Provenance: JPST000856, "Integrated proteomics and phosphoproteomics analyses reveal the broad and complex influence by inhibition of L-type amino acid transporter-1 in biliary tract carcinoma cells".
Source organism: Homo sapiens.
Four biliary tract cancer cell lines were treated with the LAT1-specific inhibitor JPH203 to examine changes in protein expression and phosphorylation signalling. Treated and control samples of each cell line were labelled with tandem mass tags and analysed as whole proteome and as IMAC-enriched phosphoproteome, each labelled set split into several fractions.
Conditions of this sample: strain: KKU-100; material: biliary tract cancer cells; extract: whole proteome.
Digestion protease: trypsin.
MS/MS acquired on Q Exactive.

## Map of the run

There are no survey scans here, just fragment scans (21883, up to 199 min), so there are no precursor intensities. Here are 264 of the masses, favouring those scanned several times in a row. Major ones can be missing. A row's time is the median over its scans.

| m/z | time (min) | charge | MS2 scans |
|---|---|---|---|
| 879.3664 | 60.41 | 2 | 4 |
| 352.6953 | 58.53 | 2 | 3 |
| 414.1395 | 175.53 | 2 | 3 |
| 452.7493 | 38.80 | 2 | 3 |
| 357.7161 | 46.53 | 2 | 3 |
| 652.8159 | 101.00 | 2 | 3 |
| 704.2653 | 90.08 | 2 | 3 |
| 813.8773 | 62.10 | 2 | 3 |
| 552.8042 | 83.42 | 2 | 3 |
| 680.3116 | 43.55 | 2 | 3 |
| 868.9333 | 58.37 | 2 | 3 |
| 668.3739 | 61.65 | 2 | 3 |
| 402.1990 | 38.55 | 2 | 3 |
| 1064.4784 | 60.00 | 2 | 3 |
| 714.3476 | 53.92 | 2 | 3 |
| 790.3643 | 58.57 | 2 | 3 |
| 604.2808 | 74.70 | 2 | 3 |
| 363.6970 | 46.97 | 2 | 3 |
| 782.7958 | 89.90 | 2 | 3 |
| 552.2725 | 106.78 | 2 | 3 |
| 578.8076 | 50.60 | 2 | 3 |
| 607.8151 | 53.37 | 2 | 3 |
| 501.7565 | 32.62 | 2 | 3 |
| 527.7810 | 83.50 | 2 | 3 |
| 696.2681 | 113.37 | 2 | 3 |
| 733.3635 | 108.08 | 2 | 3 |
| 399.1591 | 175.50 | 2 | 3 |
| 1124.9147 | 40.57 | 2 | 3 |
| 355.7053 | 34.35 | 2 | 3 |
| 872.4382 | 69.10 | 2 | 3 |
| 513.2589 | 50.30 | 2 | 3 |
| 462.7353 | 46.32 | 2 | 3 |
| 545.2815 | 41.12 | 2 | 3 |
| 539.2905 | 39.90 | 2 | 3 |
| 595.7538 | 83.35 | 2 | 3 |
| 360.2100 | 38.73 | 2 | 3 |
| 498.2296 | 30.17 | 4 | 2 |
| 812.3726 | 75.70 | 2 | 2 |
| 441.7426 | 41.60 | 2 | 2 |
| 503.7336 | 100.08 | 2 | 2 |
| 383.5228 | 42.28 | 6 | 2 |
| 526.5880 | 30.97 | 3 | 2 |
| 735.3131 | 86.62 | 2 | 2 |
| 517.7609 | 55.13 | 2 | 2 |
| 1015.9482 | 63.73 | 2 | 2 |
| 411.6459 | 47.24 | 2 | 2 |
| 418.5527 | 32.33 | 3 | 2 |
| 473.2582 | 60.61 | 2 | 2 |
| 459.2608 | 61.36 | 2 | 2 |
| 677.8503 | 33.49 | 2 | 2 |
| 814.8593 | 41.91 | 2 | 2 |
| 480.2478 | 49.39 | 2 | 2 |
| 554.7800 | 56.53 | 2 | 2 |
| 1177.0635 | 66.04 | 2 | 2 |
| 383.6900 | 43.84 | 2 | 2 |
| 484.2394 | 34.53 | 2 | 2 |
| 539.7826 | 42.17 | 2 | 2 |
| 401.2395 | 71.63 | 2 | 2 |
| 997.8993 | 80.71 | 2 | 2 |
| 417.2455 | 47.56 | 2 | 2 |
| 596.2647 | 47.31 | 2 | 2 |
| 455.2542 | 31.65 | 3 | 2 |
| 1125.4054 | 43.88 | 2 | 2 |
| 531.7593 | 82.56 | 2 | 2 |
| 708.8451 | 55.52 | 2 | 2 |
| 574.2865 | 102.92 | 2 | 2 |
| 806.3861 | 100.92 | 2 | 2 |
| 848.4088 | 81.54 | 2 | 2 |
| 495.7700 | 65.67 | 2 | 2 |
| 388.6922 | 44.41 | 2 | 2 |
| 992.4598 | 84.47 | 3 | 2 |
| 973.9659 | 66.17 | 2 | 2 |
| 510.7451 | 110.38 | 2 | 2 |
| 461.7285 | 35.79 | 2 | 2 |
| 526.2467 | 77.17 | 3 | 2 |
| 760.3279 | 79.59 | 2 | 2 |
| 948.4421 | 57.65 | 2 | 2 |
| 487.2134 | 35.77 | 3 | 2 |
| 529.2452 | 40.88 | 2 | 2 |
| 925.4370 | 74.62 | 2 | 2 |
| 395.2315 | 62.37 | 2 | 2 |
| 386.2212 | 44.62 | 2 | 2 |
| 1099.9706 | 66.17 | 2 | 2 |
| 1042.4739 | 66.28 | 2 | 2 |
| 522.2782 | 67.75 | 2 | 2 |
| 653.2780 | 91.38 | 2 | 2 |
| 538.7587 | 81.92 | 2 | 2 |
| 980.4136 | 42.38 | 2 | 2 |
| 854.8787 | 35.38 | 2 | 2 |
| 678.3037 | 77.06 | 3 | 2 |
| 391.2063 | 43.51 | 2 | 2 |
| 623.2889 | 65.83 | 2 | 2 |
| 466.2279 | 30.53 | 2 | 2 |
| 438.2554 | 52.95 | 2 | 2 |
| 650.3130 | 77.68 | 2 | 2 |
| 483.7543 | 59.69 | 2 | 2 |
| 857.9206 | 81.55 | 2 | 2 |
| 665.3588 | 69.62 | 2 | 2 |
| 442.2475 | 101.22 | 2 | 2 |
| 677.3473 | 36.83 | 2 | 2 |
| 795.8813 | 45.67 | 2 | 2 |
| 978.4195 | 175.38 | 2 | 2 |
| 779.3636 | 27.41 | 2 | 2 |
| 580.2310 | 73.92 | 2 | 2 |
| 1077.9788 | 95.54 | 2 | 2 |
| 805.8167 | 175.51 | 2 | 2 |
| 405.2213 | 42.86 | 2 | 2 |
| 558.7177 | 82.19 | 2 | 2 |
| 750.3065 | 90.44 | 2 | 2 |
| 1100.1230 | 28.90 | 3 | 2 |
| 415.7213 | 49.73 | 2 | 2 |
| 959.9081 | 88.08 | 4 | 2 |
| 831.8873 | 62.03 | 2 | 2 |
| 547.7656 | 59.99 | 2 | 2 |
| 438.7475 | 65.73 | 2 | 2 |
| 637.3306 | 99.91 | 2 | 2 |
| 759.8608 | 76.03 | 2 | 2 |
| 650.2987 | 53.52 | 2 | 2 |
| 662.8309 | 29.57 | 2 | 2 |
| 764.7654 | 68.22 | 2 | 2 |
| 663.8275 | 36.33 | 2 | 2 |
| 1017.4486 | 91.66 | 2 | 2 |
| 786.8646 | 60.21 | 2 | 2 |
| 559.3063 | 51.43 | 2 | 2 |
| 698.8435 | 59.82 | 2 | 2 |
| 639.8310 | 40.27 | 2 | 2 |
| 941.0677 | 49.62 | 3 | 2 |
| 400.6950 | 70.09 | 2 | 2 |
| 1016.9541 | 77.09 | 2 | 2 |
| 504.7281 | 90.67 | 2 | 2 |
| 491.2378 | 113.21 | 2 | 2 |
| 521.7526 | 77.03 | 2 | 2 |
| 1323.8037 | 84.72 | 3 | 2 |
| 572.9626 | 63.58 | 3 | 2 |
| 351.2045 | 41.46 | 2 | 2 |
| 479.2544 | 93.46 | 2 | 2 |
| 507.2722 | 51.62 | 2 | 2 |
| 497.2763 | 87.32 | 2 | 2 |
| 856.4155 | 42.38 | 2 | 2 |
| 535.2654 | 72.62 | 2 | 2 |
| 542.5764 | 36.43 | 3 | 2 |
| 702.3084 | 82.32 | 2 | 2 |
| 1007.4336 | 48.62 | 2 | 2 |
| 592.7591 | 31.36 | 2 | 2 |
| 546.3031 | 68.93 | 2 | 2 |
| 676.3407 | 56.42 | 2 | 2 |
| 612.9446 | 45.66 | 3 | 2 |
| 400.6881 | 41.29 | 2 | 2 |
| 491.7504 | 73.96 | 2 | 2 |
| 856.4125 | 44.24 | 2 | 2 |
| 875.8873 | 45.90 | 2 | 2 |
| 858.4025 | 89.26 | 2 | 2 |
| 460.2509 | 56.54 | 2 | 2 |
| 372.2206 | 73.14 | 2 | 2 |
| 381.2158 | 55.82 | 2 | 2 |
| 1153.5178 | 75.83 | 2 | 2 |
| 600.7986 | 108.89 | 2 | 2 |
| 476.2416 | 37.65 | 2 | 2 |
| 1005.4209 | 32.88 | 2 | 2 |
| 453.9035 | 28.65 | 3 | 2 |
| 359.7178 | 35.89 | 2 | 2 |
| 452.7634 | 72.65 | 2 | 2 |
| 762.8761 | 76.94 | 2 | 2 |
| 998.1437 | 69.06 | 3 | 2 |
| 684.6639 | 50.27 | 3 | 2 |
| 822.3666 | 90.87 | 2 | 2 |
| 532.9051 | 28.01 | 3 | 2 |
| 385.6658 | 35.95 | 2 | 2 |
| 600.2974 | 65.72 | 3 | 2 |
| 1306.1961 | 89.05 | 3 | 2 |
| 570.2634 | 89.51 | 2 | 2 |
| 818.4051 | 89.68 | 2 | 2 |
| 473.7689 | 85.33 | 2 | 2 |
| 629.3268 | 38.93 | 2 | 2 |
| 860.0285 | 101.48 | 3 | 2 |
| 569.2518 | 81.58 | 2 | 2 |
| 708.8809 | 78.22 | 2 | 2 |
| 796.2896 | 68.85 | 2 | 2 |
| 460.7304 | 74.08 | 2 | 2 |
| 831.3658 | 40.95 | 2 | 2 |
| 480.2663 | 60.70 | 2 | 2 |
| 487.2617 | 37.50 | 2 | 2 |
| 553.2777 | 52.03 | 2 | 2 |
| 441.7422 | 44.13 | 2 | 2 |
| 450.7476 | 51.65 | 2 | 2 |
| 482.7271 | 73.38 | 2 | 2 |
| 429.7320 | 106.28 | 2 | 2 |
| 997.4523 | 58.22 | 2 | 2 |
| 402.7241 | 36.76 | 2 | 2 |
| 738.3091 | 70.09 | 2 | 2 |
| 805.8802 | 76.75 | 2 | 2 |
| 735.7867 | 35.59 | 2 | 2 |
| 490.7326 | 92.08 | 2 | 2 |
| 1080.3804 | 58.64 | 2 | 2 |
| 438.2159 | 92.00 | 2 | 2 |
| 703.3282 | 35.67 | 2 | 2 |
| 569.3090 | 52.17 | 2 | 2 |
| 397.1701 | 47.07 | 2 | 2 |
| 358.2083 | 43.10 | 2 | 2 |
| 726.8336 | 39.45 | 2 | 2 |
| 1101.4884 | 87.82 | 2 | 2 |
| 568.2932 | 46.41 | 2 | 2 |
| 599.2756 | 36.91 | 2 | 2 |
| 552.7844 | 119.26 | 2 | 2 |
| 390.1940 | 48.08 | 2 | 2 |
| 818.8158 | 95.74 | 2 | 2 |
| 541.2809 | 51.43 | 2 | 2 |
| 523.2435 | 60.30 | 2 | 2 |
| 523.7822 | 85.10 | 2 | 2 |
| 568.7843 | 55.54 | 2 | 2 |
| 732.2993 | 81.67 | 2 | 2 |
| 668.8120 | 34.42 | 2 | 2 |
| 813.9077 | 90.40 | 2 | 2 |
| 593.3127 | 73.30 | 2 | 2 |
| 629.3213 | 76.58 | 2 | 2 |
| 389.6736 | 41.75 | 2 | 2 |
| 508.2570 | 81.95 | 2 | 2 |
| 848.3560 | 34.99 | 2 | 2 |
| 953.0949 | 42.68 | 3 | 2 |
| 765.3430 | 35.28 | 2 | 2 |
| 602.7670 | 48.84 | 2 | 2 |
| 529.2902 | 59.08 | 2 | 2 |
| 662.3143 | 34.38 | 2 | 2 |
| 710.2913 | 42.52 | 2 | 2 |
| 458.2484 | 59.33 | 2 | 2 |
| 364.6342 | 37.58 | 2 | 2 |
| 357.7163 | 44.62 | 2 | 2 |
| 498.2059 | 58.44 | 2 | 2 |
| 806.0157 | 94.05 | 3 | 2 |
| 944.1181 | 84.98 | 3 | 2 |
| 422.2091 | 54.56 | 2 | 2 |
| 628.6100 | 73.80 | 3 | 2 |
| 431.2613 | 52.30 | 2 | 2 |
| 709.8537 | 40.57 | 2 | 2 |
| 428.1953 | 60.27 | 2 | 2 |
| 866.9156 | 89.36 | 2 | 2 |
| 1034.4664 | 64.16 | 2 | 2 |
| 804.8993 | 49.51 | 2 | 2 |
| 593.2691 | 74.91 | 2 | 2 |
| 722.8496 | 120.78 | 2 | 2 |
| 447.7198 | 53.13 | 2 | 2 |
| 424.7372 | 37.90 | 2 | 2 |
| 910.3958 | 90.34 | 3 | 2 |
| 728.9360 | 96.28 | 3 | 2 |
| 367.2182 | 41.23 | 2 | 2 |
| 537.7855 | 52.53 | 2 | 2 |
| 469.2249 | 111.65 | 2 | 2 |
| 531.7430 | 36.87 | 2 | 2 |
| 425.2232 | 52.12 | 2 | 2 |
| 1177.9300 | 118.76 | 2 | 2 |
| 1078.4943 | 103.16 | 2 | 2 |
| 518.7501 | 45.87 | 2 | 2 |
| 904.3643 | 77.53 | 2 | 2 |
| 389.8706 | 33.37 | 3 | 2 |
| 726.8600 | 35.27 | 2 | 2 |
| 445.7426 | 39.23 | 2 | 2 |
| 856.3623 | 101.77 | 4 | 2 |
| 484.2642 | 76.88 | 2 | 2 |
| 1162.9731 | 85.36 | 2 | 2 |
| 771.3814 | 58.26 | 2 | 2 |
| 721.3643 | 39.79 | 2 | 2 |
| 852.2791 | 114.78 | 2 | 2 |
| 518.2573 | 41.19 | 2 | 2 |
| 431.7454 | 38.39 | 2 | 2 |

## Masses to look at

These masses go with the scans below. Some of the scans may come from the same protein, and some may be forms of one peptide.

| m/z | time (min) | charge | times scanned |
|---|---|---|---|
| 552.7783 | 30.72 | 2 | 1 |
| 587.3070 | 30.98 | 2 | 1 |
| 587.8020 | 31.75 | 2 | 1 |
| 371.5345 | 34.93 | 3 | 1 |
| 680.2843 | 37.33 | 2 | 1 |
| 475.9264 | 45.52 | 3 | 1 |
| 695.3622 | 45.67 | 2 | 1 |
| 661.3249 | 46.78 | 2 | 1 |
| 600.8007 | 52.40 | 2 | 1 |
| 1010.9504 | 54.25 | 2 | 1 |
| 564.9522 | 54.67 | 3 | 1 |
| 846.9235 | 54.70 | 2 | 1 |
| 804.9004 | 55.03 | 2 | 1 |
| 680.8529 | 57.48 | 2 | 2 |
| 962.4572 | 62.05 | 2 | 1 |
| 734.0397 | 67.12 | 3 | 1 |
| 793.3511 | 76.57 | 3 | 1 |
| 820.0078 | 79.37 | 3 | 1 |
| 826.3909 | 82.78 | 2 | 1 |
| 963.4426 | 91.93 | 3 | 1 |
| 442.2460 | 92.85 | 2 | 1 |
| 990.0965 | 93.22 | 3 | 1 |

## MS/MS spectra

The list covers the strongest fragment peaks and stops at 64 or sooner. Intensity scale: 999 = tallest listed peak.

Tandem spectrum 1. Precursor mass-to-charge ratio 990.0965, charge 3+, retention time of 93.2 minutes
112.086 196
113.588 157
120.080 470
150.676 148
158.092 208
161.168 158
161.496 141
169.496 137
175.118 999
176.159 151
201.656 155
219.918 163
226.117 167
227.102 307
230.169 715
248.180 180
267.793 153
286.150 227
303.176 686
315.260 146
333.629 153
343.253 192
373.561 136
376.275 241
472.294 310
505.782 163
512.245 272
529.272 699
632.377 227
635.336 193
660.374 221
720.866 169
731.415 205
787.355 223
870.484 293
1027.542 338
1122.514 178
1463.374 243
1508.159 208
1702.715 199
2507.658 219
Sequences that fit:
#1 (+229.16)-LESTARPSES(+79.97)S(+79.97)EEFLEEEPEQR	0.55
#2 (+229.16)-LESTARPS(+79.97)ESS(+79.97)EEFLEEEPEQR	0.25
#3 (+229.16)-LESTARPS(+79.97)ES(+79.97)SEEFLEEEPEQR	0.05
The doubt is over which residue is modified.
From: Soluble lamin-associated protein of 75 kDa (FAM169A, Q9Y6X4)
Peak annotations for the first candidate:
* 112.086 = imm. R-NH3
* 120.080 = imm. F
* 158.092 = y(1)-NH3
* 175.118 = y(1)
* 227.102 = internal EP
* 230.169 = tag ion
* 286.150 = y(2)-NH3
* 303.176 = y(2)
* 315.260 = a(1)
* 343.253 = b(1)
* 472.294 = b(2)
* 512.245 = y(4)-NH3
* 529.272 = y(4)
* 632.377 = a(4)
* 635.336 = b(10)-H3PO4++
* 660.374 = b(4)
* 731.415 = b(5)
* 787.355 = y(6)
* 870.484 = b(6)-NH3

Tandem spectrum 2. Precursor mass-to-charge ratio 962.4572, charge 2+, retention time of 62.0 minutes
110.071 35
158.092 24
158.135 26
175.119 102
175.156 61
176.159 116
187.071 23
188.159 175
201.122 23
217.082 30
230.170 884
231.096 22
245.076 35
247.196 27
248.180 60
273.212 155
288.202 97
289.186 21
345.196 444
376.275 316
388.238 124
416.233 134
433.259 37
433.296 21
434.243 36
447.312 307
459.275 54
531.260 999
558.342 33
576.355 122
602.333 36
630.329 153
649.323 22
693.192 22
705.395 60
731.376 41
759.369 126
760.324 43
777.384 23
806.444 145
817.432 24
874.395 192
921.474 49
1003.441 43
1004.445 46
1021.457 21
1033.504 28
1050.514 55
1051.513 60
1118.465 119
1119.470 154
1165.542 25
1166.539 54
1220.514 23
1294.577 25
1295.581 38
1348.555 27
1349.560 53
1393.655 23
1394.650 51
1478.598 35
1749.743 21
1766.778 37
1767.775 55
Sequences that fit:
#1 (+229.16)-DADVEDEDTEEAK(+229.16)	0.99
From: RNA helicase aquarius (AQR, O60306)
Peak annotations:
* 187.071 = internal AD
* 217.082 = internal DT
* 230.170 = tag ion
* 231.096 = internal TE
* 245.076 = internal ED
* 345.196 = b(1)
* 376.275 = y(1)
* 388.238 = a(2)
* 416.233 = b(2)
* 447.312 = y(2)
* 531.260 = b(3)
* 558.342 = y(3)-H2O
* 576.355 = y(3)
* 602.333 = a(4)
* 630.329 = b(4)
* 705.395 = y(4)
* 731.376 = a(5)
* 759.369 = b(5)
* 806.444 = y(5)
* 874.395 = b(6)
* 921.474 = y(6)
* 1003.441 = b(7)
* 1004.445 = b(7) isotope
* 1050.514 = y(7)
* 1051.513 = y(7) isotope
* 1118.465 = b(8)
* 1119.470 = b(8) isotope
* 1165.542 = y(8)
* 1294.577 = y(9)
* 1295.581 = y(9) isotope
* 1348.555 = b(10)
* 1393.655 = y(10)

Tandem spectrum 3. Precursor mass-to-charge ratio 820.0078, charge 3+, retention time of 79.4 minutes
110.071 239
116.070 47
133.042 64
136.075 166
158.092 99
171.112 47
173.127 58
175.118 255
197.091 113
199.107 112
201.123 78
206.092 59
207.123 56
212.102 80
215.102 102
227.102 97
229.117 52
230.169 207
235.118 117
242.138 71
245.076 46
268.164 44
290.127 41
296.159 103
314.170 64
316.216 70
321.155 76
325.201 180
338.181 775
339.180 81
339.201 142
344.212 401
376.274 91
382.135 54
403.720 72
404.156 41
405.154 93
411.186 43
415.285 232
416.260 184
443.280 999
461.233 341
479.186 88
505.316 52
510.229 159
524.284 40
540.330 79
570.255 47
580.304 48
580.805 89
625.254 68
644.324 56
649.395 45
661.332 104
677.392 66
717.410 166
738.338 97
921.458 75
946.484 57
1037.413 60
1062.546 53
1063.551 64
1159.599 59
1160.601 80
Sequences that fit:
#1 (+229.16)-NVPHEDIC(+57.02)EDS(+79.97)DIDGDYR	0.99
From: Importin subunit alpha-3 (KPNA4, O00629)
Peak annotations:
* 110.071 = imm. H
* 133.042 = imm. C(cam)
* 136.075 = imm. Y
* 158.092 = y(1)-NH3
* 175.118 = y(1)
* 201.123 = internal DI-CO
* 207.123 = internal PH-CO
* 229.117 = internal DI
* 230.169 = tag ion
* 235.118 = internal PH
* 245.076 = internal ED
* 316.216 = a(1)
* 321.155 = y(2)-NH3
* 338.181 = y(2)
* 339.201 = b(4)++
* 344.212 = b(1)
* 382.135 = internal HED
* 403.720 = b(5)++
* 415.285 = a(2)
* 443.280 = b(2)
* 461.233 = b(6)++
* 479.186 = internal PHED
* 510.229 = y(4)
* 540.330 = b(3)
* 625.254 = y(5)
* 649.395 = a(4)
* 677.392 = b(4)
* 738.338 = y(6)
* 921.458 = b(6)
* 1037.413 = y(9)-H3PO4

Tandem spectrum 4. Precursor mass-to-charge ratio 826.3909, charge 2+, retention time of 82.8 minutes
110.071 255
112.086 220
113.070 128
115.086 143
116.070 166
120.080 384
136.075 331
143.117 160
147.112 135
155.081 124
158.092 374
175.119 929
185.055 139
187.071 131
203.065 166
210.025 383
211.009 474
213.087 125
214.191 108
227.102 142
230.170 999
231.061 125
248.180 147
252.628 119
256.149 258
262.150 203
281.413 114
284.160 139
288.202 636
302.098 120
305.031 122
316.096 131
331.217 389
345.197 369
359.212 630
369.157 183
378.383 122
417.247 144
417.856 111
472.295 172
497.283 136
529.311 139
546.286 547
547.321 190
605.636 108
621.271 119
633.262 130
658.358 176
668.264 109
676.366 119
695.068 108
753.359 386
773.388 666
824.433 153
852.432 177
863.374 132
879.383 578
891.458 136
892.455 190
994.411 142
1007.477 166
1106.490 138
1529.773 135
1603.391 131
Sequences that fit:
#1 (+229.16)-ELGEN(+0.98)MSDEELR	0.99
From: Centrin-3 (CETN3, O15182)
Peak annotations:
* 112.086 = imm. R-NH3
* 158.092 = y(1)-NH3
* 175.119 = y(1)
* 230.170 = tag ion
* 288.202 = y(2)
* 302.098 = internal GEN(+0.98)
* 331.217 = a(1)
* 359.212 = b(1)
* 417.247 = y(3)
* 472.295 = b(2)
* 529.311 = b(3)
* 546.286 = y(4)
* 658.358 = b(4)
* 773.388 = b(5)
* 879.383 = y(7)
* 994.411 = y(8)
* 1106.490 = b(8)

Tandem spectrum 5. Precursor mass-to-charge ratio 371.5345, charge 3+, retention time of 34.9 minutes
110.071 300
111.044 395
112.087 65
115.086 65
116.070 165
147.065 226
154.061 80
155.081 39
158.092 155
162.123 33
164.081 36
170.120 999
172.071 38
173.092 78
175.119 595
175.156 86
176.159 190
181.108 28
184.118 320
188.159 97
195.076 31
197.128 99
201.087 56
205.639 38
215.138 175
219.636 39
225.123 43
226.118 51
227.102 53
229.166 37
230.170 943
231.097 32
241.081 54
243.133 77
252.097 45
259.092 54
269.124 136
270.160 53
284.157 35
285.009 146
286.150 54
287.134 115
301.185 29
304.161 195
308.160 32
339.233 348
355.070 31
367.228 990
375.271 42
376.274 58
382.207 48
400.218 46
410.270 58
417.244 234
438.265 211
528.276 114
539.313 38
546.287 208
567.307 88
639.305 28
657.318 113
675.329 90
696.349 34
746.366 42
Sequences that fit:
#1 (+229.16)-HAEELER	0.99
From: Signal recognition particle subunit SRP68 (SRP68, Q9UHB9)
Peak annotations:
* 110.071 = imm. H
* 112.087 = imm. R-NH3
* 158.092 = y(1)-NH3
* 173.092 = internal AE-CO
* 175.119 = y(1)
* 184.118 = b(1)++
* 201.087 = internal AE
* 215.138 = internal EL-CO
* 219.636 = b(2)++
* 225.123 = internal EL-H2O
* 230.170 = tag ion
* 231.097 = internal EE-CO
* 241.081 = internal EE-H2O
* 243.133 = internal EL
* 259.092 = internal EE
* 284.157 = b(3)++
* 286.150 = y(2)-H2O
* 287.134 = y(2)-NH3
* 304.161 = y(2)
* 339.233 = a(1)
* 367.228 = b(1)
* 400.218 = y(3)-NH3
* 410.270 = a(2)
* 417.244 = y(3)
* 438.265 = b(2)
* 528.276 = y(4)-H2O
* 539.313 = a(3)
* 546.287 = y(4)
* 567.307 = b(3)
* 657.318 = y(5)-H2O
* 675.329 = y(5)
* 696.349 = b(4)
* 746.366 = y(6)

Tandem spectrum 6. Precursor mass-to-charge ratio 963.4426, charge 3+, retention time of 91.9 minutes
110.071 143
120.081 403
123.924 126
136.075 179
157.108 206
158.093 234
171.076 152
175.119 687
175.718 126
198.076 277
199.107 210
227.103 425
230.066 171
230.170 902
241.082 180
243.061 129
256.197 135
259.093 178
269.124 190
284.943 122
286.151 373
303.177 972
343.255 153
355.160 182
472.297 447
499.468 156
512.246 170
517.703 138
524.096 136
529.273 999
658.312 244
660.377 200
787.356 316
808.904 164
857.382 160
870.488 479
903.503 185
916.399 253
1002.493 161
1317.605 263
Sequences that fit:
#1 (+229.16)-LESTARPSESS(+79.97)EEFLEEEPEQR	0.30
#2 (+229.16)-LESTARPSES(+79.97)SEEFLEEEPEQR	0.30
#3 (+229.16)-LESTARPS(+79.97)ESSEEFLEEEPEQR	0.25
The doubt is over which residue is modified.
From: Soluble lamin-associated protein of 75 kDa (FAM169A, Q9Y6X4)
Peak annotations for the first candidate:
* 120.081 = imm. F
* 157.108 = y(1)-H2O
* 158.093 = y(1)-NH3
* 175.119 = y(1)
* 199.107 = internal EP-CO
* 227.103 = internal EP
* 230.170 = tag ion
* 241.082 = internal EE-H2O
* 259.093 = internal EE
* 286.151 = y(2)-NH3
* 303.177 = y(2)
* 343.255 = b(1)
* 355.160 = internal PEQ
* 472.297 = b(2)
* 512.246 = y(4)-NH3
* 529.273 = y(4)
* 658.312 = y(5)
* 660.377 = b(4)
* 787.356 = y(6)
* 870.488 = b(6)-NH3
* 916.399 = y(7)
* 1002.493 = b(16)-H3PO4++

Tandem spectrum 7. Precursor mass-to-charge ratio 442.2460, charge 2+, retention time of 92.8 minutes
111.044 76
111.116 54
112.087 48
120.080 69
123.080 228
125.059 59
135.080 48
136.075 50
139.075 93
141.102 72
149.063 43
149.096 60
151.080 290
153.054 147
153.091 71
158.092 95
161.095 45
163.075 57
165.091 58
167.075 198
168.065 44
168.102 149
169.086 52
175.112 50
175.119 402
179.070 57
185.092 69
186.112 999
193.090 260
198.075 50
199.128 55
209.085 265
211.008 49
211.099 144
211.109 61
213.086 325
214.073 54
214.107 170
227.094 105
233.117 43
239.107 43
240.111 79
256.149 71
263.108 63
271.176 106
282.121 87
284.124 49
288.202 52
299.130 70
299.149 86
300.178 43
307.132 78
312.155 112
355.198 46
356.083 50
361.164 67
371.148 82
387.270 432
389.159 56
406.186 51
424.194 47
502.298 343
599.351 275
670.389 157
Sequences that fit: unknown

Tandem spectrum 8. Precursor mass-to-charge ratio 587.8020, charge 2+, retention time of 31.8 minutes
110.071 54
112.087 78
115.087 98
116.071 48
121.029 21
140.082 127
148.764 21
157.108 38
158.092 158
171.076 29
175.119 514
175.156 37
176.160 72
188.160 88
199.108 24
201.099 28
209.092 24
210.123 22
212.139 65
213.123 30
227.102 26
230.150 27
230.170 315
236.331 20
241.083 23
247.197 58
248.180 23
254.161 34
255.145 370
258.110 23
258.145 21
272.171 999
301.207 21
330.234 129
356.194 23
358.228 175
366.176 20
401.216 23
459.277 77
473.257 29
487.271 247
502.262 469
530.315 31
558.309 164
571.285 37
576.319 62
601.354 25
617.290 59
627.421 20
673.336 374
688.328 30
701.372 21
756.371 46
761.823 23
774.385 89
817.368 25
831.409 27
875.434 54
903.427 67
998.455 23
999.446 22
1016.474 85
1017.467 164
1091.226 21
Sequences that fit:
#1 (+229.16)-QEAN(+0.98)TEPR	0.90
From: Signal recognition particle subunit SRP68 (SRP68, Q9UHB9)
Peak annotations:
* 112.087 = imm. R-NH3
* 157.108 = y(1)-H2O
* 158.092 = y(1)-NH3
* 175.119 = y(1)
* 199.108 = internal EP-CO
* 209.092 = internal EP-H2O
* 227.102 = internal EP
* 230.170 = tag ion
* 254.161 = y(2)-H2O
* 255.145 = y(2)-NH3
* 272.171 = y(2)
* 330.234 = a(1)
* 358.228 = b(1)
* 401.216 = y(3)
* 459.277 = a(2)
* 487.271 = b(2)
* 502.262 = y(4)
* 530.315 = a(3)
* 558.309 = b(3)
* 617.290 = y(5)
* 673.336 = b(4)
* 688.328 = y(6)
* 756.371 = b(5)-H2O
* 774.385 = b(5)
* 817.368 = y(7)
* 875.434 = a(6)
* 903.427 = b(6)

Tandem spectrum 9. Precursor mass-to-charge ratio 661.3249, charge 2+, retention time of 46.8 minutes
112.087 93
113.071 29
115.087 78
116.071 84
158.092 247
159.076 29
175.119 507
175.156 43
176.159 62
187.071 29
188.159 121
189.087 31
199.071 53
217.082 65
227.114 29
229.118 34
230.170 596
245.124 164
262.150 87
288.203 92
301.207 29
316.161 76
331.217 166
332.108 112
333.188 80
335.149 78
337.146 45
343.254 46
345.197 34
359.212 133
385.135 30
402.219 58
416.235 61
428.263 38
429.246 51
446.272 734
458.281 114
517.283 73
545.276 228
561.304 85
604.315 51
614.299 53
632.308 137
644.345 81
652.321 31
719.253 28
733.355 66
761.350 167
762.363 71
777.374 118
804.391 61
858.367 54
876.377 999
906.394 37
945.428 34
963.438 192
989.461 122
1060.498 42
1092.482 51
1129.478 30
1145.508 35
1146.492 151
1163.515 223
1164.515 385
Sequences that fit:
#1 (+229.16)-EGESEDLASR	0.99
From: Golgin subfamily A member 2 (GOLGA2, Q08379)
Peak annotations:
* 112.087 = imm. R-NH3
* 158.092 = y(1)-NH3
* 159.076 = internal AS
* 175.119 = y(1)
* 187.071 = internal GE
* 189.087 = internal ES-CO
* 199.071 = internal ES-H2O
* 217.082 = internal ES
* 229.118 = internal DL
* 230.170 = tag ion
* 245.124 = y(2)-NH3
* 262.150 = y(2)
* 316.161 = y(3)-NH3
* 331.217 = a(1)
* 332.108 = internal SED
* 333.188 = y(3)
* 359.212 = b(1)
* 416.235 = b(2)
* 428.263 = y(4)-H2O
* 429.246 = y(4)-NH3
* 446.272 = y(4)
* 517.283 = a(3)
* 545.276 = b(3)
* 561.304 = y(5)
* 604.315 = a(4)
* 614.299 = b(4)-H2O
* 632.308 = b(4)
* 652.321 = parent-H2O++
* 733.355 = a(5)
* 761.350 = b(5)
* 777.374 = y(7)
* 858.367 = b(6)-H2O
* 876.377 = b(6)
* 945.428 = y(9)-H2O
* 963.438 = y(9)
* 989.461 = b(7)
* 1060.498 = b(8)

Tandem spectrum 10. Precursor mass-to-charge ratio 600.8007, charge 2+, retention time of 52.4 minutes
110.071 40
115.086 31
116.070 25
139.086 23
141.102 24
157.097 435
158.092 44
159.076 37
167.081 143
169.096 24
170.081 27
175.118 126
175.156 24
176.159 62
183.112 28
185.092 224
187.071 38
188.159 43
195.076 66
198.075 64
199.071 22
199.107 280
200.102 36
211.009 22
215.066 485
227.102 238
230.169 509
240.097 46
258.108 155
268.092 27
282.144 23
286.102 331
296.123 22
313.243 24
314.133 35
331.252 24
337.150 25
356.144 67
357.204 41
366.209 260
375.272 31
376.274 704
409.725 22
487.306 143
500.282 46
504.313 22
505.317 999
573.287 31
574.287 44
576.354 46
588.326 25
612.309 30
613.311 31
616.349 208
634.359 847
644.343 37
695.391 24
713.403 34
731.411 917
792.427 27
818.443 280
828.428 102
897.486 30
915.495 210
Sequences that fit:
#1 (+42.01)-GDAPSPEEK(+229.16)	0.99
From: Tyrosine--tRNA ligase, cytoplasmic (YARS1, P54577)
Peak annotations:
* 141.102 = internal AP-CO
* 157.097 = internal PS-CO
* 167.081 = internal PS-H2O
* 169.096 = internal AP
* 185.092 = internal PS
* 187.071 = a(2)
* 199.107 = internal PE-CO
* 215.066 = b(2)
* 227.102 = internal PE
* 230.169 = tag ion
* 258.108 = a(3)
* 268.092 = b(3)-H2O
* 282.144 = internal PSP
* 286.102 = b(3)
* 296.123 = internal SPE-H2O
* 314.133 = internal SPE
* 356.144 = internal PEE
* 357.204 = y(4)-H2O++
* 366.209 = y(4)++
* 376.274 = y(1)
* 409.725 = y(5)++
* 487.306 = y(2)-H2O
* 505.317 = y(2)
* 616.349 = y(3)-H2O
* 634.359 = y(3)
* 713.403 = y(4)-H2O
* 731.411 = y(4)
* 818.443 = y(5)
* 897.486 = y(6)-H2O
* 915.495 = y(6)

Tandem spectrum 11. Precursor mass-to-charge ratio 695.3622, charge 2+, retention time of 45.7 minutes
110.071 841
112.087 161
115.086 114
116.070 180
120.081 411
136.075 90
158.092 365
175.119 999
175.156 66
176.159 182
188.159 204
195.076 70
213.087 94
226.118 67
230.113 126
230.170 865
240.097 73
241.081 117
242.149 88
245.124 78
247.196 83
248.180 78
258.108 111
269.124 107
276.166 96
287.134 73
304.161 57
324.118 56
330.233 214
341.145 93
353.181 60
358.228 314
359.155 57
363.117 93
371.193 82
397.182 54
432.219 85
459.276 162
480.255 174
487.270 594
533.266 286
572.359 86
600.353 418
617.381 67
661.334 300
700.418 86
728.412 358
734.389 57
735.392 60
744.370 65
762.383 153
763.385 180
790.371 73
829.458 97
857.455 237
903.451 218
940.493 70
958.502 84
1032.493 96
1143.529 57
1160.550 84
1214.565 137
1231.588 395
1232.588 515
Sequences that fit:
#1 (+229.16)-QELQETQER	0.99
From: Golgin subfamily A member 2 (GOLGA2, Q08379)
Peak annotations:
* 112.087 = imm. R-NH3
* 158.092 = y(1)-NH3
* 175.119 = y(1)
* 230.170 = tag ion
* 287.134 = y(2)-NH3
* 304.161 = y(2)
* 330.233 = a(1)
* 341.145 = internal QET-H2O
* 353.181 = internal ELQ-H2O
* 358.228 = b(1)
* 359.155 = internal QET
* 371.193 = internal ELQ
* 432.219 = y(3)
* 459.276 = a(2)
* 487.270 = b(2)
* 533.266 = y(4)
* 572.359 = a(3)
* 600.353 = b(3)
* 700.418 = a(4)
* 728.412 = b(4)
* 790.371 = y(6)
* 829.458 = a(5)
* 857.455 = b(5)
* 903.451 = y(7)
* 940.493 = b(6)-H2O
* 958.502 = b(6)
* 1032.493 = y(8)

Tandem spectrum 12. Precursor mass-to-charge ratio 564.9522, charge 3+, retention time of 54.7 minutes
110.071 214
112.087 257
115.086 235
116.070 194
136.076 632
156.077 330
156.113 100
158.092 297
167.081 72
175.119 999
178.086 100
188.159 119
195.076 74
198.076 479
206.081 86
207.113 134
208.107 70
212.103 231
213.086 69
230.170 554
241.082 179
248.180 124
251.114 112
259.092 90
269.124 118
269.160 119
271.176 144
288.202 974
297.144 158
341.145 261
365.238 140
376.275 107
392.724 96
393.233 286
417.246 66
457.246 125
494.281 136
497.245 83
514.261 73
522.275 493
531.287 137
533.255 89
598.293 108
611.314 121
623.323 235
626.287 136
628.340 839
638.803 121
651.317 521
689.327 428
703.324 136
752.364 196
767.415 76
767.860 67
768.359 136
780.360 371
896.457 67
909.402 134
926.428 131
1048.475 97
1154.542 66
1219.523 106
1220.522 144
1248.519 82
Sequences that fit:
#1 (+229.16)-YEEEERPNEIR	0.99
From: CXADR-like membrane protein (CLMP, Q9H6B4)
Peak annotations:
* 112.087 = imm. R-NH3
* 136.076 = imm. Y
* 158.092 = y(1)-NH3
* 175.119 = y(1)
* 212.103 = internal PN
* 230.170 = tag ion
* 241.082 = internal EE-H2O
* 259.092 = internal EE
* 271.176 = y(2)-NH3
* 288.202 = y(2)
* 341.145 = internal PNE
* 365.238 = a(1)
* 392.724 = y(6)++
* 393.233 = b(1)
* 417.246 = y(3)
* 457.246 = y(7)++
* 494.281 = a(2)
* 497.245 = internal ERPN
* 514.261 = y(4)-NH3
* 522.275 = b(2)
* 531.287 = y(4)
* 533.255 = b(6)++
* 611.314 = y(5)-NH3
* 623.323 = a(3)
* 628.340 = y(5)
* 638.803 = b(8)++
* 651.317 = b(3)
* 703.324 = b(9)++
* 752.364 = a(4)
* 767.415 = y(6)-NH3
* 780.360 = b(4)
* 896.457 = y(7)-NH3
* 909.402 = b(5)
* 1048.475 = b(6)-NH3
* 1154.542 = y(9)-NH3

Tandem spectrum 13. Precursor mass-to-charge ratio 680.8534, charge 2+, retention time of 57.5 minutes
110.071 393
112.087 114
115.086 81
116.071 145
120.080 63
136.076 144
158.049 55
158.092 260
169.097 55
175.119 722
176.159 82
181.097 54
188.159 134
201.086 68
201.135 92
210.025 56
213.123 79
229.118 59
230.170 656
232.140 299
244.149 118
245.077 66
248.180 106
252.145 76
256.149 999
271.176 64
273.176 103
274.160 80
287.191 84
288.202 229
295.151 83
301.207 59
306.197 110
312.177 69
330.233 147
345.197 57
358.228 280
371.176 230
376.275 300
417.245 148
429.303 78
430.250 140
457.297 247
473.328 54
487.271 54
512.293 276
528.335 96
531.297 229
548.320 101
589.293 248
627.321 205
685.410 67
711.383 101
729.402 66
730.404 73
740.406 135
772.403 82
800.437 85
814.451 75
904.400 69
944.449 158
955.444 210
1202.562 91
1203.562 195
Sequences that fit:
#1 (+229.16)-GAVAEDGDELR	0.90
From: DNA repair nuclease/redox regulator APEX1 (APEX1, P27695)
Peak annotations:
* 112.087 = imm. R-NH3
* 158.092 = y(1)-NH3
* 175.119 = y(1)
* 230.170 = tag ion
* 271.176 = y(2)-NH3
* 287.191 = b(1)
* 288.202 = y(2)
* 295.151 = y(5)++
* 330.233 = a(2)
* 358.228 = b(2)
* 417.245 = y(3)
* 429.303 = a(3)
* 457.297 = b(3)
* 528.335 = b(4)
* 589.293 = y(5)
* 772.403 = b(6)
* 904.400 = y(8)
* 944.449 = b(8)

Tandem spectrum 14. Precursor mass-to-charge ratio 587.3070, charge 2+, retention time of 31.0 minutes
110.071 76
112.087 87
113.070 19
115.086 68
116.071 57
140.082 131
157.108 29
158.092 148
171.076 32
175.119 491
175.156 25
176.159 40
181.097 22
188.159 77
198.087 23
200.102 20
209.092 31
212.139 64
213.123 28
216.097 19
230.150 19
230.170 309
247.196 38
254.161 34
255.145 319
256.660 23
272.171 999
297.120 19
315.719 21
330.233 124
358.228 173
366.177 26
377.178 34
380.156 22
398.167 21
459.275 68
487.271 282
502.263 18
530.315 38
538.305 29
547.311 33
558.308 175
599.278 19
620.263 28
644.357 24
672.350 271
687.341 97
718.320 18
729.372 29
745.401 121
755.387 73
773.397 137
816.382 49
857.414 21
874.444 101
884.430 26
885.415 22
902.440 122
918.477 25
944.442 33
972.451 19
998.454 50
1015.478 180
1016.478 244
Against scan 8, the neutral mass is about 0.99 Da lighter. The peaks in common include that scan's b(1), b(2), b(3), y(1), y(2) and y(4). Moved by the same mass: that scan's b(4) to 672.350, b(5) to 773.397, b(6) to 902.440, y(6) to 687.341, y(7) to 816.382.
Sequences that fit:
#1 (+229.16)-QEANTEPR	0.99
From: Signal recognition particle subunit SRP68 (SRP68, Q9UHB9)
Peak annotations:
* 112.087 = imm. R-NH3
* 157.108 = y(1)-H2O
* 158.092 = y(1)-NH3
* 175.119 = y(1)
* 198.087 = internal NT-H2O
* 216.097 = internal NT
* 230.170 = tag ion
* 254.161 = y(2)-H2O
* 255.145 = y(2)-NH3
* 272.171 = y(2)
* 330.233 = a(1)
* 358.228 = b(1)
* 459.275 = a(2)
* 487.271 = b(2)
* 502.263 = y(4)
* 530.315 = a(3)
* 558.308 = b(3)
* 599.278 = y(5)-NH3
* 644.357 = a(4)
* 672.350 = b(4)
* 687.341 = y(6)
* 745.401 = a(5)
* 755.387 = b(5)-H2O
* 773.397 = b(5)
* 816.382 = y(7)
* 874.444 = a(6)
* 884.430 = b(6)-H2O
* 885.415 = b(6)-NH3
* 902.440 = b(6)

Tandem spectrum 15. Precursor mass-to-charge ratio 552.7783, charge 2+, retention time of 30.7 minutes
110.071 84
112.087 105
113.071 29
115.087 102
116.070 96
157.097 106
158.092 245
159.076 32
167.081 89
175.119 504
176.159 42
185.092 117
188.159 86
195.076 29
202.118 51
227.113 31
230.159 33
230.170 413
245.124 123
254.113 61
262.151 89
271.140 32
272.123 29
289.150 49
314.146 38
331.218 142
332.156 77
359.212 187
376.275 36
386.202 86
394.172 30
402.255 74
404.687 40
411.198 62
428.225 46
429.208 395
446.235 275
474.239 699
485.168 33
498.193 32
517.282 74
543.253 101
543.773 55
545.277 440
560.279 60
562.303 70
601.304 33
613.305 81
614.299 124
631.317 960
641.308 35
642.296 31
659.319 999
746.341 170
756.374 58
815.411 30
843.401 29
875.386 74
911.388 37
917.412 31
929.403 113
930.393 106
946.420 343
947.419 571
Sequences that fit:
#1 (+229.16)-EDANPSSR	0.99
From: tRNA (guanine(26)-N(2))-dimethyltransferase (TRMT1, Q9NXH9)
Peak annotations:
* 112.087 = imm. R-NH3
* 157.097 = internal PS-CO
* 158.092 = y(1)-NH3
* 167.081 = internal PS-H2O
* 175.119 = y(1)
* 185.092 = internal PS
* 230.170 = tag ion
* 245.124 = y(2)-NH3
* 254.113 = internal PSS-H2O
* 262.151 = y(2)
* 272.123 = internal PSS
* 331.218 = a(1)
* 332.156 = y(3)-NH3
* 359.212 = b(1)
* 428.225 = y(4)-H2O
* 429.208 = y(4)-NH3
* 446.235 = y(4)
* 474.239 = b(2)
* 517.282 = a(3)
* 543.253 = y(5)-NH3
* 543.773 = parent-H2O++
* 545.277 = b(3)
* 560.279 = y(5)
* 613.305 = y(6)-H2O
* 631.317 = y(6)
* 641.308 = b(4)-H2O
* 642.296 = b(4)-NH3
* 659.319 = b(4)
* 746.341 = y(7)
* 756.374 = b(5)
* 815.411 = a(6)
* 843.401 = b(6)

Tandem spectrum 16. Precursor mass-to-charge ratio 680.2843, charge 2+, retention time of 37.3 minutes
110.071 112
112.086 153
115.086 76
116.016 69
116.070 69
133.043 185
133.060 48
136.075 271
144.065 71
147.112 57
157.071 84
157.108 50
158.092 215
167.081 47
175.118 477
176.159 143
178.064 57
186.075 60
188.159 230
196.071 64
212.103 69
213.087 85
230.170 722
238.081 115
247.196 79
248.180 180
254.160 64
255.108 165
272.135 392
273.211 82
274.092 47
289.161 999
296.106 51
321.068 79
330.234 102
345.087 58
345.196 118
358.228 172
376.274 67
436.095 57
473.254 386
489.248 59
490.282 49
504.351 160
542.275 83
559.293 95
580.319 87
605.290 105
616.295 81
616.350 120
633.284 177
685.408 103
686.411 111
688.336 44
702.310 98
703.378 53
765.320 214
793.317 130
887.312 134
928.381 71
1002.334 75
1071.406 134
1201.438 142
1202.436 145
Sequences that fit:
#1 (+229.16)-QDC(+57.02)C(+57.02)YDNR	0.99
From: 2'-5'-oligoadenylate synthase-like protein (OASL, Q15646)
Peak annotations:
* 112.086 = imm. R-NH3
* 133.043 = imm. C(cam)
* 136.075 = imm. Y
* 157.108 = y(1)-H2O
* 158.092 = y(1)-NH3
* 175.118 = y(1)
* 230.170 = tag ion
* 272.135 = y(2)-NH3
* 289.161 = y(2)
* 321.068 = internal C(+57.02)C(+57.02)
* 330.234 = a(1)
* 358.228 = b(1)
* 436.095 = internal DC(+57.02)C(+57.02)
* 473.254 = b(2)
* 605.290 = a(3)
* 633.284 = b(3)
* 765.320 = a(4)
* 793.317 = b(4)
* 887.312 = y(6)
* 1002.334 = y(7)
* 1071.406 = b(6)

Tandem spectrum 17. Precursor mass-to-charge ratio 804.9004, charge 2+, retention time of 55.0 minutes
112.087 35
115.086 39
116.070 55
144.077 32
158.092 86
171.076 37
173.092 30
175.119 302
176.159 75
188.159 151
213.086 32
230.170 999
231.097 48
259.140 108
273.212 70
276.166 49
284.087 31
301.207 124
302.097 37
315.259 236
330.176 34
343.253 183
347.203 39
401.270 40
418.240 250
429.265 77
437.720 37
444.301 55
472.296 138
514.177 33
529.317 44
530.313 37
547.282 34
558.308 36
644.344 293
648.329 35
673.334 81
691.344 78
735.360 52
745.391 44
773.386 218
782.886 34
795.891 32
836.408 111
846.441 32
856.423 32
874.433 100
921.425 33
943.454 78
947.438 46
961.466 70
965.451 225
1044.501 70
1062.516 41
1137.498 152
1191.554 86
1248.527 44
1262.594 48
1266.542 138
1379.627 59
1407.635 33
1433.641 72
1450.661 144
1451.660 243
Sequences that fit:
#1 (+229.16)-IEGDETSTEAATR	0.99
From: DNA-directed RNA polymerases I, II, and III subunit RPABC3 (POLR2H, P52434)
Peak annotations:
* 112.087 = imm. R-NH3
* 158.092 = y(1)-NH3
* 173.092 = internal AT
* 175.119 = y(1)
* 213.086 = internal ET-H2O
* 230.170 = tag ion
* 231.097 = internal ET
* 259.140 = y(2)-NH3
* 276.166 = y(2)
* 284.087 = internal EGD-H2O
* 302.097 = internal EGD
* 315.259 = a(1)
* 330.176 = y(3)-NH3
* 343.253 = b(1)
* 347.203 = y(3)
* 418.240 = y(4)
* 444.301 = a(2)
* 472.296 = b(2)
* 529.317 = b(3)
* 547.282 = y(5)
* 644.344 = b(4)
* 648.329 = y(6)
* 735.360 = y(7)
* 745.391 = a(5)
* 773.386 = b(5)
* 795.891 = parent-H2O++
* 836.408 = y(8)
* 846.441 = a(6)
* 856.423 = b(6)-H2O
* 874.433 = b(6)
* 943.454 = b(7)-H2O
* 947.438 = y(9)-H2O
* 961.466 = b(7)
* 965.451 = y(9)
* 1044.501 = b(8)-H2O
* 1062.516 = b(8)
* 1137.498 = y(11)
* 1191.554 = b(9)
* 1248.527 = y(12)-H2O
* 1262.594 = b(10)
* 1266.542 = y(12)

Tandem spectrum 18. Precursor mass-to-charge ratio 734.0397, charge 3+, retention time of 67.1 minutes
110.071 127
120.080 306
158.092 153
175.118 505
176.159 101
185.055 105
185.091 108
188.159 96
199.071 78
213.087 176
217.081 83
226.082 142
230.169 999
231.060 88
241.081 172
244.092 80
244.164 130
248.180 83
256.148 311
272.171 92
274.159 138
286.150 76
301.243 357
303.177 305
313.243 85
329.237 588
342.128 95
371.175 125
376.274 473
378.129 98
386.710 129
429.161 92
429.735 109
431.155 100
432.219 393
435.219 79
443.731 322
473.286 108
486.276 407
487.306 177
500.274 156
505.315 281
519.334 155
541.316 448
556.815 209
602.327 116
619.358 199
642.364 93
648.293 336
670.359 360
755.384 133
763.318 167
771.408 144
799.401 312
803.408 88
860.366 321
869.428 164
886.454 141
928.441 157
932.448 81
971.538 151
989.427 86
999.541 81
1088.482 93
Sequences that fit:
#1 (+229.16)-ERQENILVEPDTDEQR	0.99
From: DNA replication complex GINS protein SLD5 (GINS4, Q9BRT9)
Peak annotations:
* 158.092 = y(1)-NH3
* 175.118 = y(1)
* 230.169 = tag ion
* 286.150 = y(2)-NH3
* 303.177 = y(2)
* 342.128 = internal EPD
* 386.710 = b(4)++
* 429.161 = internal PDTD
* 432.219 = y(3)
* 435.219 = b(5)-NH3++
* 443.731 = b(5)++
* 500.274 = b(6)++
* 556.815 = b(7)++
* 648.293 = y(5)
* 755.384 = b(4)-NH3
* 763.318 = y(6)
* 860.366 = y(7)
* 869.428 = b(5)-NH3
* 886.454 = b(5)
* 971.538 = a(6)
* 999.541 = b(6)
* 1088.482 = y(9)

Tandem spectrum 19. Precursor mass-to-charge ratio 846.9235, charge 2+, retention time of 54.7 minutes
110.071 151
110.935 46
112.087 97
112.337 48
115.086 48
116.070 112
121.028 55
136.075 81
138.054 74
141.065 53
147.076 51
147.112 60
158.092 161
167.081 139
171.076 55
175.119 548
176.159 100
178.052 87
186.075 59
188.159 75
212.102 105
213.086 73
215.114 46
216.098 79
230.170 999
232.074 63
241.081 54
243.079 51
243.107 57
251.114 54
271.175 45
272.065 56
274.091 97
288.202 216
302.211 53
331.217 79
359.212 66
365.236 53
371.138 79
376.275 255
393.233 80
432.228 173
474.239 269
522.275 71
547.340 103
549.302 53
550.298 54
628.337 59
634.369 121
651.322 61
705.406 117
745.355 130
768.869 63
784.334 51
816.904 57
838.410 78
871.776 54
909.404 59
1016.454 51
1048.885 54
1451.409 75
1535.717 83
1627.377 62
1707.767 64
Same neutral mass as scan 12, at another charge and at about the same time. Shared peaks include that scan's b(1), b(2), b(3), b(5), y(1), y(2) and y(5).
Sequences that fit:
#1 (+229.16)-YEEEERPNEIR	0.99
From: CXADR-like membrane protein (CLMP, Q9H6B4)
Peak annotations:
* 112.087 = imm. R-NH3
* 136.075 = imm. Y
* 158.092 = y(1)-NH3
* 175.119 = y(1)
* 230.170 = tag ion
* 271.175 = y(2)-NH3
* 288.202 = y(2)
* 365.236 = a(1)
* 393.233 = b(1)
* 522.275 = b(2)
* 628.337 = y(5)
* 651.322 = b(3)
* 838.410 = parent-NH3++
* 909.404 = b(5)

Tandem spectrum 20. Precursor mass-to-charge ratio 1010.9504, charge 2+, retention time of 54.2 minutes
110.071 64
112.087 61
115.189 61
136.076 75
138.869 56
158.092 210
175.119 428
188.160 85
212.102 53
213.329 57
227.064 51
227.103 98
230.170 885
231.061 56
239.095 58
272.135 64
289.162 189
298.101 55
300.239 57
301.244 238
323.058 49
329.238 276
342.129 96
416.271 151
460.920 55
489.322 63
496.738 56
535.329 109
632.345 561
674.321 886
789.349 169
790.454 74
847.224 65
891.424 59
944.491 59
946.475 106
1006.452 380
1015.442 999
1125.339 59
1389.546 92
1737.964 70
Sequences that fit:
#1 (+229.16)-VSTN(+0.98)GSDDPEDAGAGENR	0.98
From: E3 ubiquitin-protein ligase Itchy homolog (ITCH, Q96J02)
Peak annotations:
* 112.087 = imm. R-NH3
* 158.092 = y(1)-NH3
* 175.119 = y(1)
* 227.103 = internal PE
* 230.170 = tag ion
* 231.061 = internal DD
* 272.135 = y(2)-NH3
* 289.162 = y(2)
* 301.244 = a(1)
* 329.238 = b(1)
* 342.129 = internal DPE
* 416.271 = b(2)
* 489.322 = a(3)
* 632.345 = b(4)
* 674.321 = y(7)
* 789.349 = y(8)
* 891.424 = b(7)
* 1006.452 = b(8)
* 1015.442 = y(10)
* 1389.546 = y(14)

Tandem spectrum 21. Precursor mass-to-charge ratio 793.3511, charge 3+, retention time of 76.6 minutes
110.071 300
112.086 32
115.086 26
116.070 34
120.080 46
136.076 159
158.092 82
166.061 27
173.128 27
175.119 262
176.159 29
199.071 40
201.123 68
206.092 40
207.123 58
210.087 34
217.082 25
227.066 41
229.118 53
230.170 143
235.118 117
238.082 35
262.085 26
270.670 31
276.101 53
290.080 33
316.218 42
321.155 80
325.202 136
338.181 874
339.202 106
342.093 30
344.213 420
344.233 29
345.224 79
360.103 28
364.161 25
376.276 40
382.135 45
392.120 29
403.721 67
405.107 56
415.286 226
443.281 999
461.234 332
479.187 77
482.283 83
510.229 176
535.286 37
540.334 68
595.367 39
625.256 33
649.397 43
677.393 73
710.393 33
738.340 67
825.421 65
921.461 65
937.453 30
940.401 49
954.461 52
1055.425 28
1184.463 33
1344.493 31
Against scan 3, this peptide measures about 79.97 Da lighter. Recurring here: that scan's b(5)++, b(6), b(6)++, y(1), y(2), y(4), y(5) and y(6).
Sequences that fit:
#1 (+229.16)-NVPHEDIC(+57.02)EDSDIDGDYR	0.99
From: Importin subunit alpha-3 (KPNA4, O00629)
Peak annotations:
* 110.071 = imm. H
* 112.086 = imm. R-NH3
* 136.076 = imm. Y
* 158.092 = y(1)-NH3
* 175.119 = y(1)
* 201.123 = internal DI-CO
* 207.123 = internal PH-CO
* 229.118 = internal DI
* 230.170 = tag ion
* 235.118 = internal PH
* 262.085 = internal C(+57.02)E-CO
* 290.080 = internal C(+57.02)E
* 316.218 = a(1)
* 321.155 = y(2)-NH3
* 338.181 = y(2)
* 339.202 = b(4)++
* 344.213 = b(1)
* 364.161 = internal PHE
* 382.135 = internal HED
* 403.721 = b(5)++
* 405.107 = internal C(+57.02)ED
* 415.286 = a(2)
* 443.281 = b(2)
* 461.234 = b(6)++
* 479.187 = internal PHED
* 510.229 = y(4)
* 540.334 = b(3)
* 625.256 = y(5)
* 649.397 = a(4)
* 677.393 = b(4)
* 738.340 = y(6)
* 921.461 = b(6)
* 940.401 = y(8)
* 1055.425 = y(9)
* 1184.463 = y(10)
* 1344.493 = y(11)

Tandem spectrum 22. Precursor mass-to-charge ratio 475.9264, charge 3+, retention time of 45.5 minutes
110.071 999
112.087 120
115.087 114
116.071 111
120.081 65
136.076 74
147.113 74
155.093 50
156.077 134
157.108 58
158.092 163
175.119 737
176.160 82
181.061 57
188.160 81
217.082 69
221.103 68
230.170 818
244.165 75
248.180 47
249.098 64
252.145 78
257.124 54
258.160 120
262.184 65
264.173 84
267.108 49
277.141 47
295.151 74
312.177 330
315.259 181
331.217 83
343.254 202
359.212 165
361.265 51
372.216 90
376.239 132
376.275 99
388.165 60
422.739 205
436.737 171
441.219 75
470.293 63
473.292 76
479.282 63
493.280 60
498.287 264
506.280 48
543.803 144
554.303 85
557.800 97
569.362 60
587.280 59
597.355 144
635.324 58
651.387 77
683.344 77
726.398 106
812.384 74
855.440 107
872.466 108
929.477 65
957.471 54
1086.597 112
Sequences that fit:
#1 (+229.16)-ERVEELEHR	0.99
From: Golgin subfamily A member 2 (GOLGA2, Q08379)
Peak annotations:
* 110.071 = imm. H
* 112.087 = imm. R-NH3
* 157.108 = y(1)-H2O
* 158.092 = y(1)-NH3
* 175.119 = y(1)
* 230.170 = tag ion
* 249.098 = internal EH-H2O
* 258.160 = b(2)++
* 267.108 = internal EH
* 295.151 = y(2)-NH3
* 312.177 = y(2)
* 331.217 = a(1)
* 359.212 = b(1)
* 372.216 = b(4)++
* 436.737 = b(5)++
* 441.219 = y(3)
* 493.280 = b(6)++
* 498.287 = b(2)-NH3
* 554.303 = y(4)
* 557.800 = b(7)++
* 597.355 = b(3)-NH3
* 683.344 = y(5)
* 726.398 = b(4)-NH3
* 812.384 = y(6)
* 855.440 = b(5)-NH3
* 872.466 = b(5)

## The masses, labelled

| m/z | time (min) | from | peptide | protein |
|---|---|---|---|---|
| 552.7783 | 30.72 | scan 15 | (+229.16)-EDANPSSR | TRMT1 |
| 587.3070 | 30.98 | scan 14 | (+229.16)-QEANTEPR | SRP68 |
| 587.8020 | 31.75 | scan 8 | (+229.16)-QEAN(+0.98)TEPR | SRP68 |
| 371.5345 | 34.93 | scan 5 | (+229.16)-HAEELER | SRP68 |
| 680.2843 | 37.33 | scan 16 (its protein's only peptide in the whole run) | (+229.16)-QDC(+57.02)C(+57.02)YDNR | OASL (rests on one peptide) |
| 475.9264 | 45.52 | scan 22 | (+229.16)-ERVEELEHR | GOLGA2 |
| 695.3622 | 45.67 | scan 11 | (+229.16)-QELQETQER | GOLGA2 |
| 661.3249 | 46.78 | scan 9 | (+229.16)-EGESEDLASR | GOLGA2 |
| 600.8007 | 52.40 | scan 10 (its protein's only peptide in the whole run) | (+42.01)-GDAPSPEEK(+229.16) | YARS1 (rests on one peptide) |
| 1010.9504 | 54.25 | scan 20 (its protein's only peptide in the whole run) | (+229.16)-VSTN(+0.98)GSDDPEDAGAGENR | ITCH (rests on one peptide) |
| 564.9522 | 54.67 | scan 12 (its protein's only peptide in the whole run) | (+229.16)-YEEEERPNEIR | CLMP (rests on one peptide) |
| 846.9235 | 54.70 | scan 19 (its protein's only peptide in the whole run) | (+229.16)-YEEEERPNEIR | CLMP (rests on one peptide) |
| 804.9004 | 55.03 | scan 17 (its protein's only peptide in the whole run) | (+229.16)-IEGDETSTEAATR | POLR2H (rests on one peptide) |
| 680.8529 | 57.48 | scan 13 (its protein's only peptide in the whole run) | (+229.16)-GAVAEDGDELR | APEX1 (rests on one peptide) |
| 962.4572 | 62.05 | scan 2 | (+229.16)-DADVEDEDTEEAK(+229.16) | AQR |
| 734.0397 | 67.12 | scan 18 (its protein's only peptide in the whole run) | (+229.16)-ERQENILVEPDTDEQR | GINS4 (rests on one peptide) |
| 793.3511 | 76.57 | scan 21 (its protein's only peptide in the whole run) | (+229.16)-NVPHEDIC(+57.02)EDSDIDGDYR | KPNA4 (rests on one peptide) |
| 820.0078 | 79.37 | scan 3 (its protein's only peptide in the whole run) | (+229.16)-NVPHEDIC(+57.02)EDS(+79.97)DIDGDYR | KPNA4 (rests on one peptide) |
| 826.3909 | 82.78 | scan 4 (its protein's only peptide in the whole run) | (+229.16)-ELGEN(+0.98)MSDEELR | CETN3 (rests on one peptide) |
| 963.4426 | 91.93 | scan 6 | (+229.16)-LESTARPSESS(+79.97)EEFLEEEPEQR (site uncertain) | FAM169A |
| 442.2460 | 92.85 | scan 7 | unassigned | - |
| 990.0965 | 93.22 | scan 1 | (+229.16)-LESTARPSES(+79.97)S(+79.97)EEFLEEEPEQR (site uncertain) | FAM169A |

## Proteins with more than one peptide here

- Scans 5, 8 and 14: 2 peptides of Signal recognition particle subunit SRP68 (SRP68, Q9UHB9). These scans cover residues 143-150 and 165-171 of its 627 residues.
- Scans 9, 11 and 22: 3 peptides of Golgin subfamily A member 2 (GOLGA2, Q08379). These scans cover residues 248-257, 666-674 and 824-832 of its 1002 residues.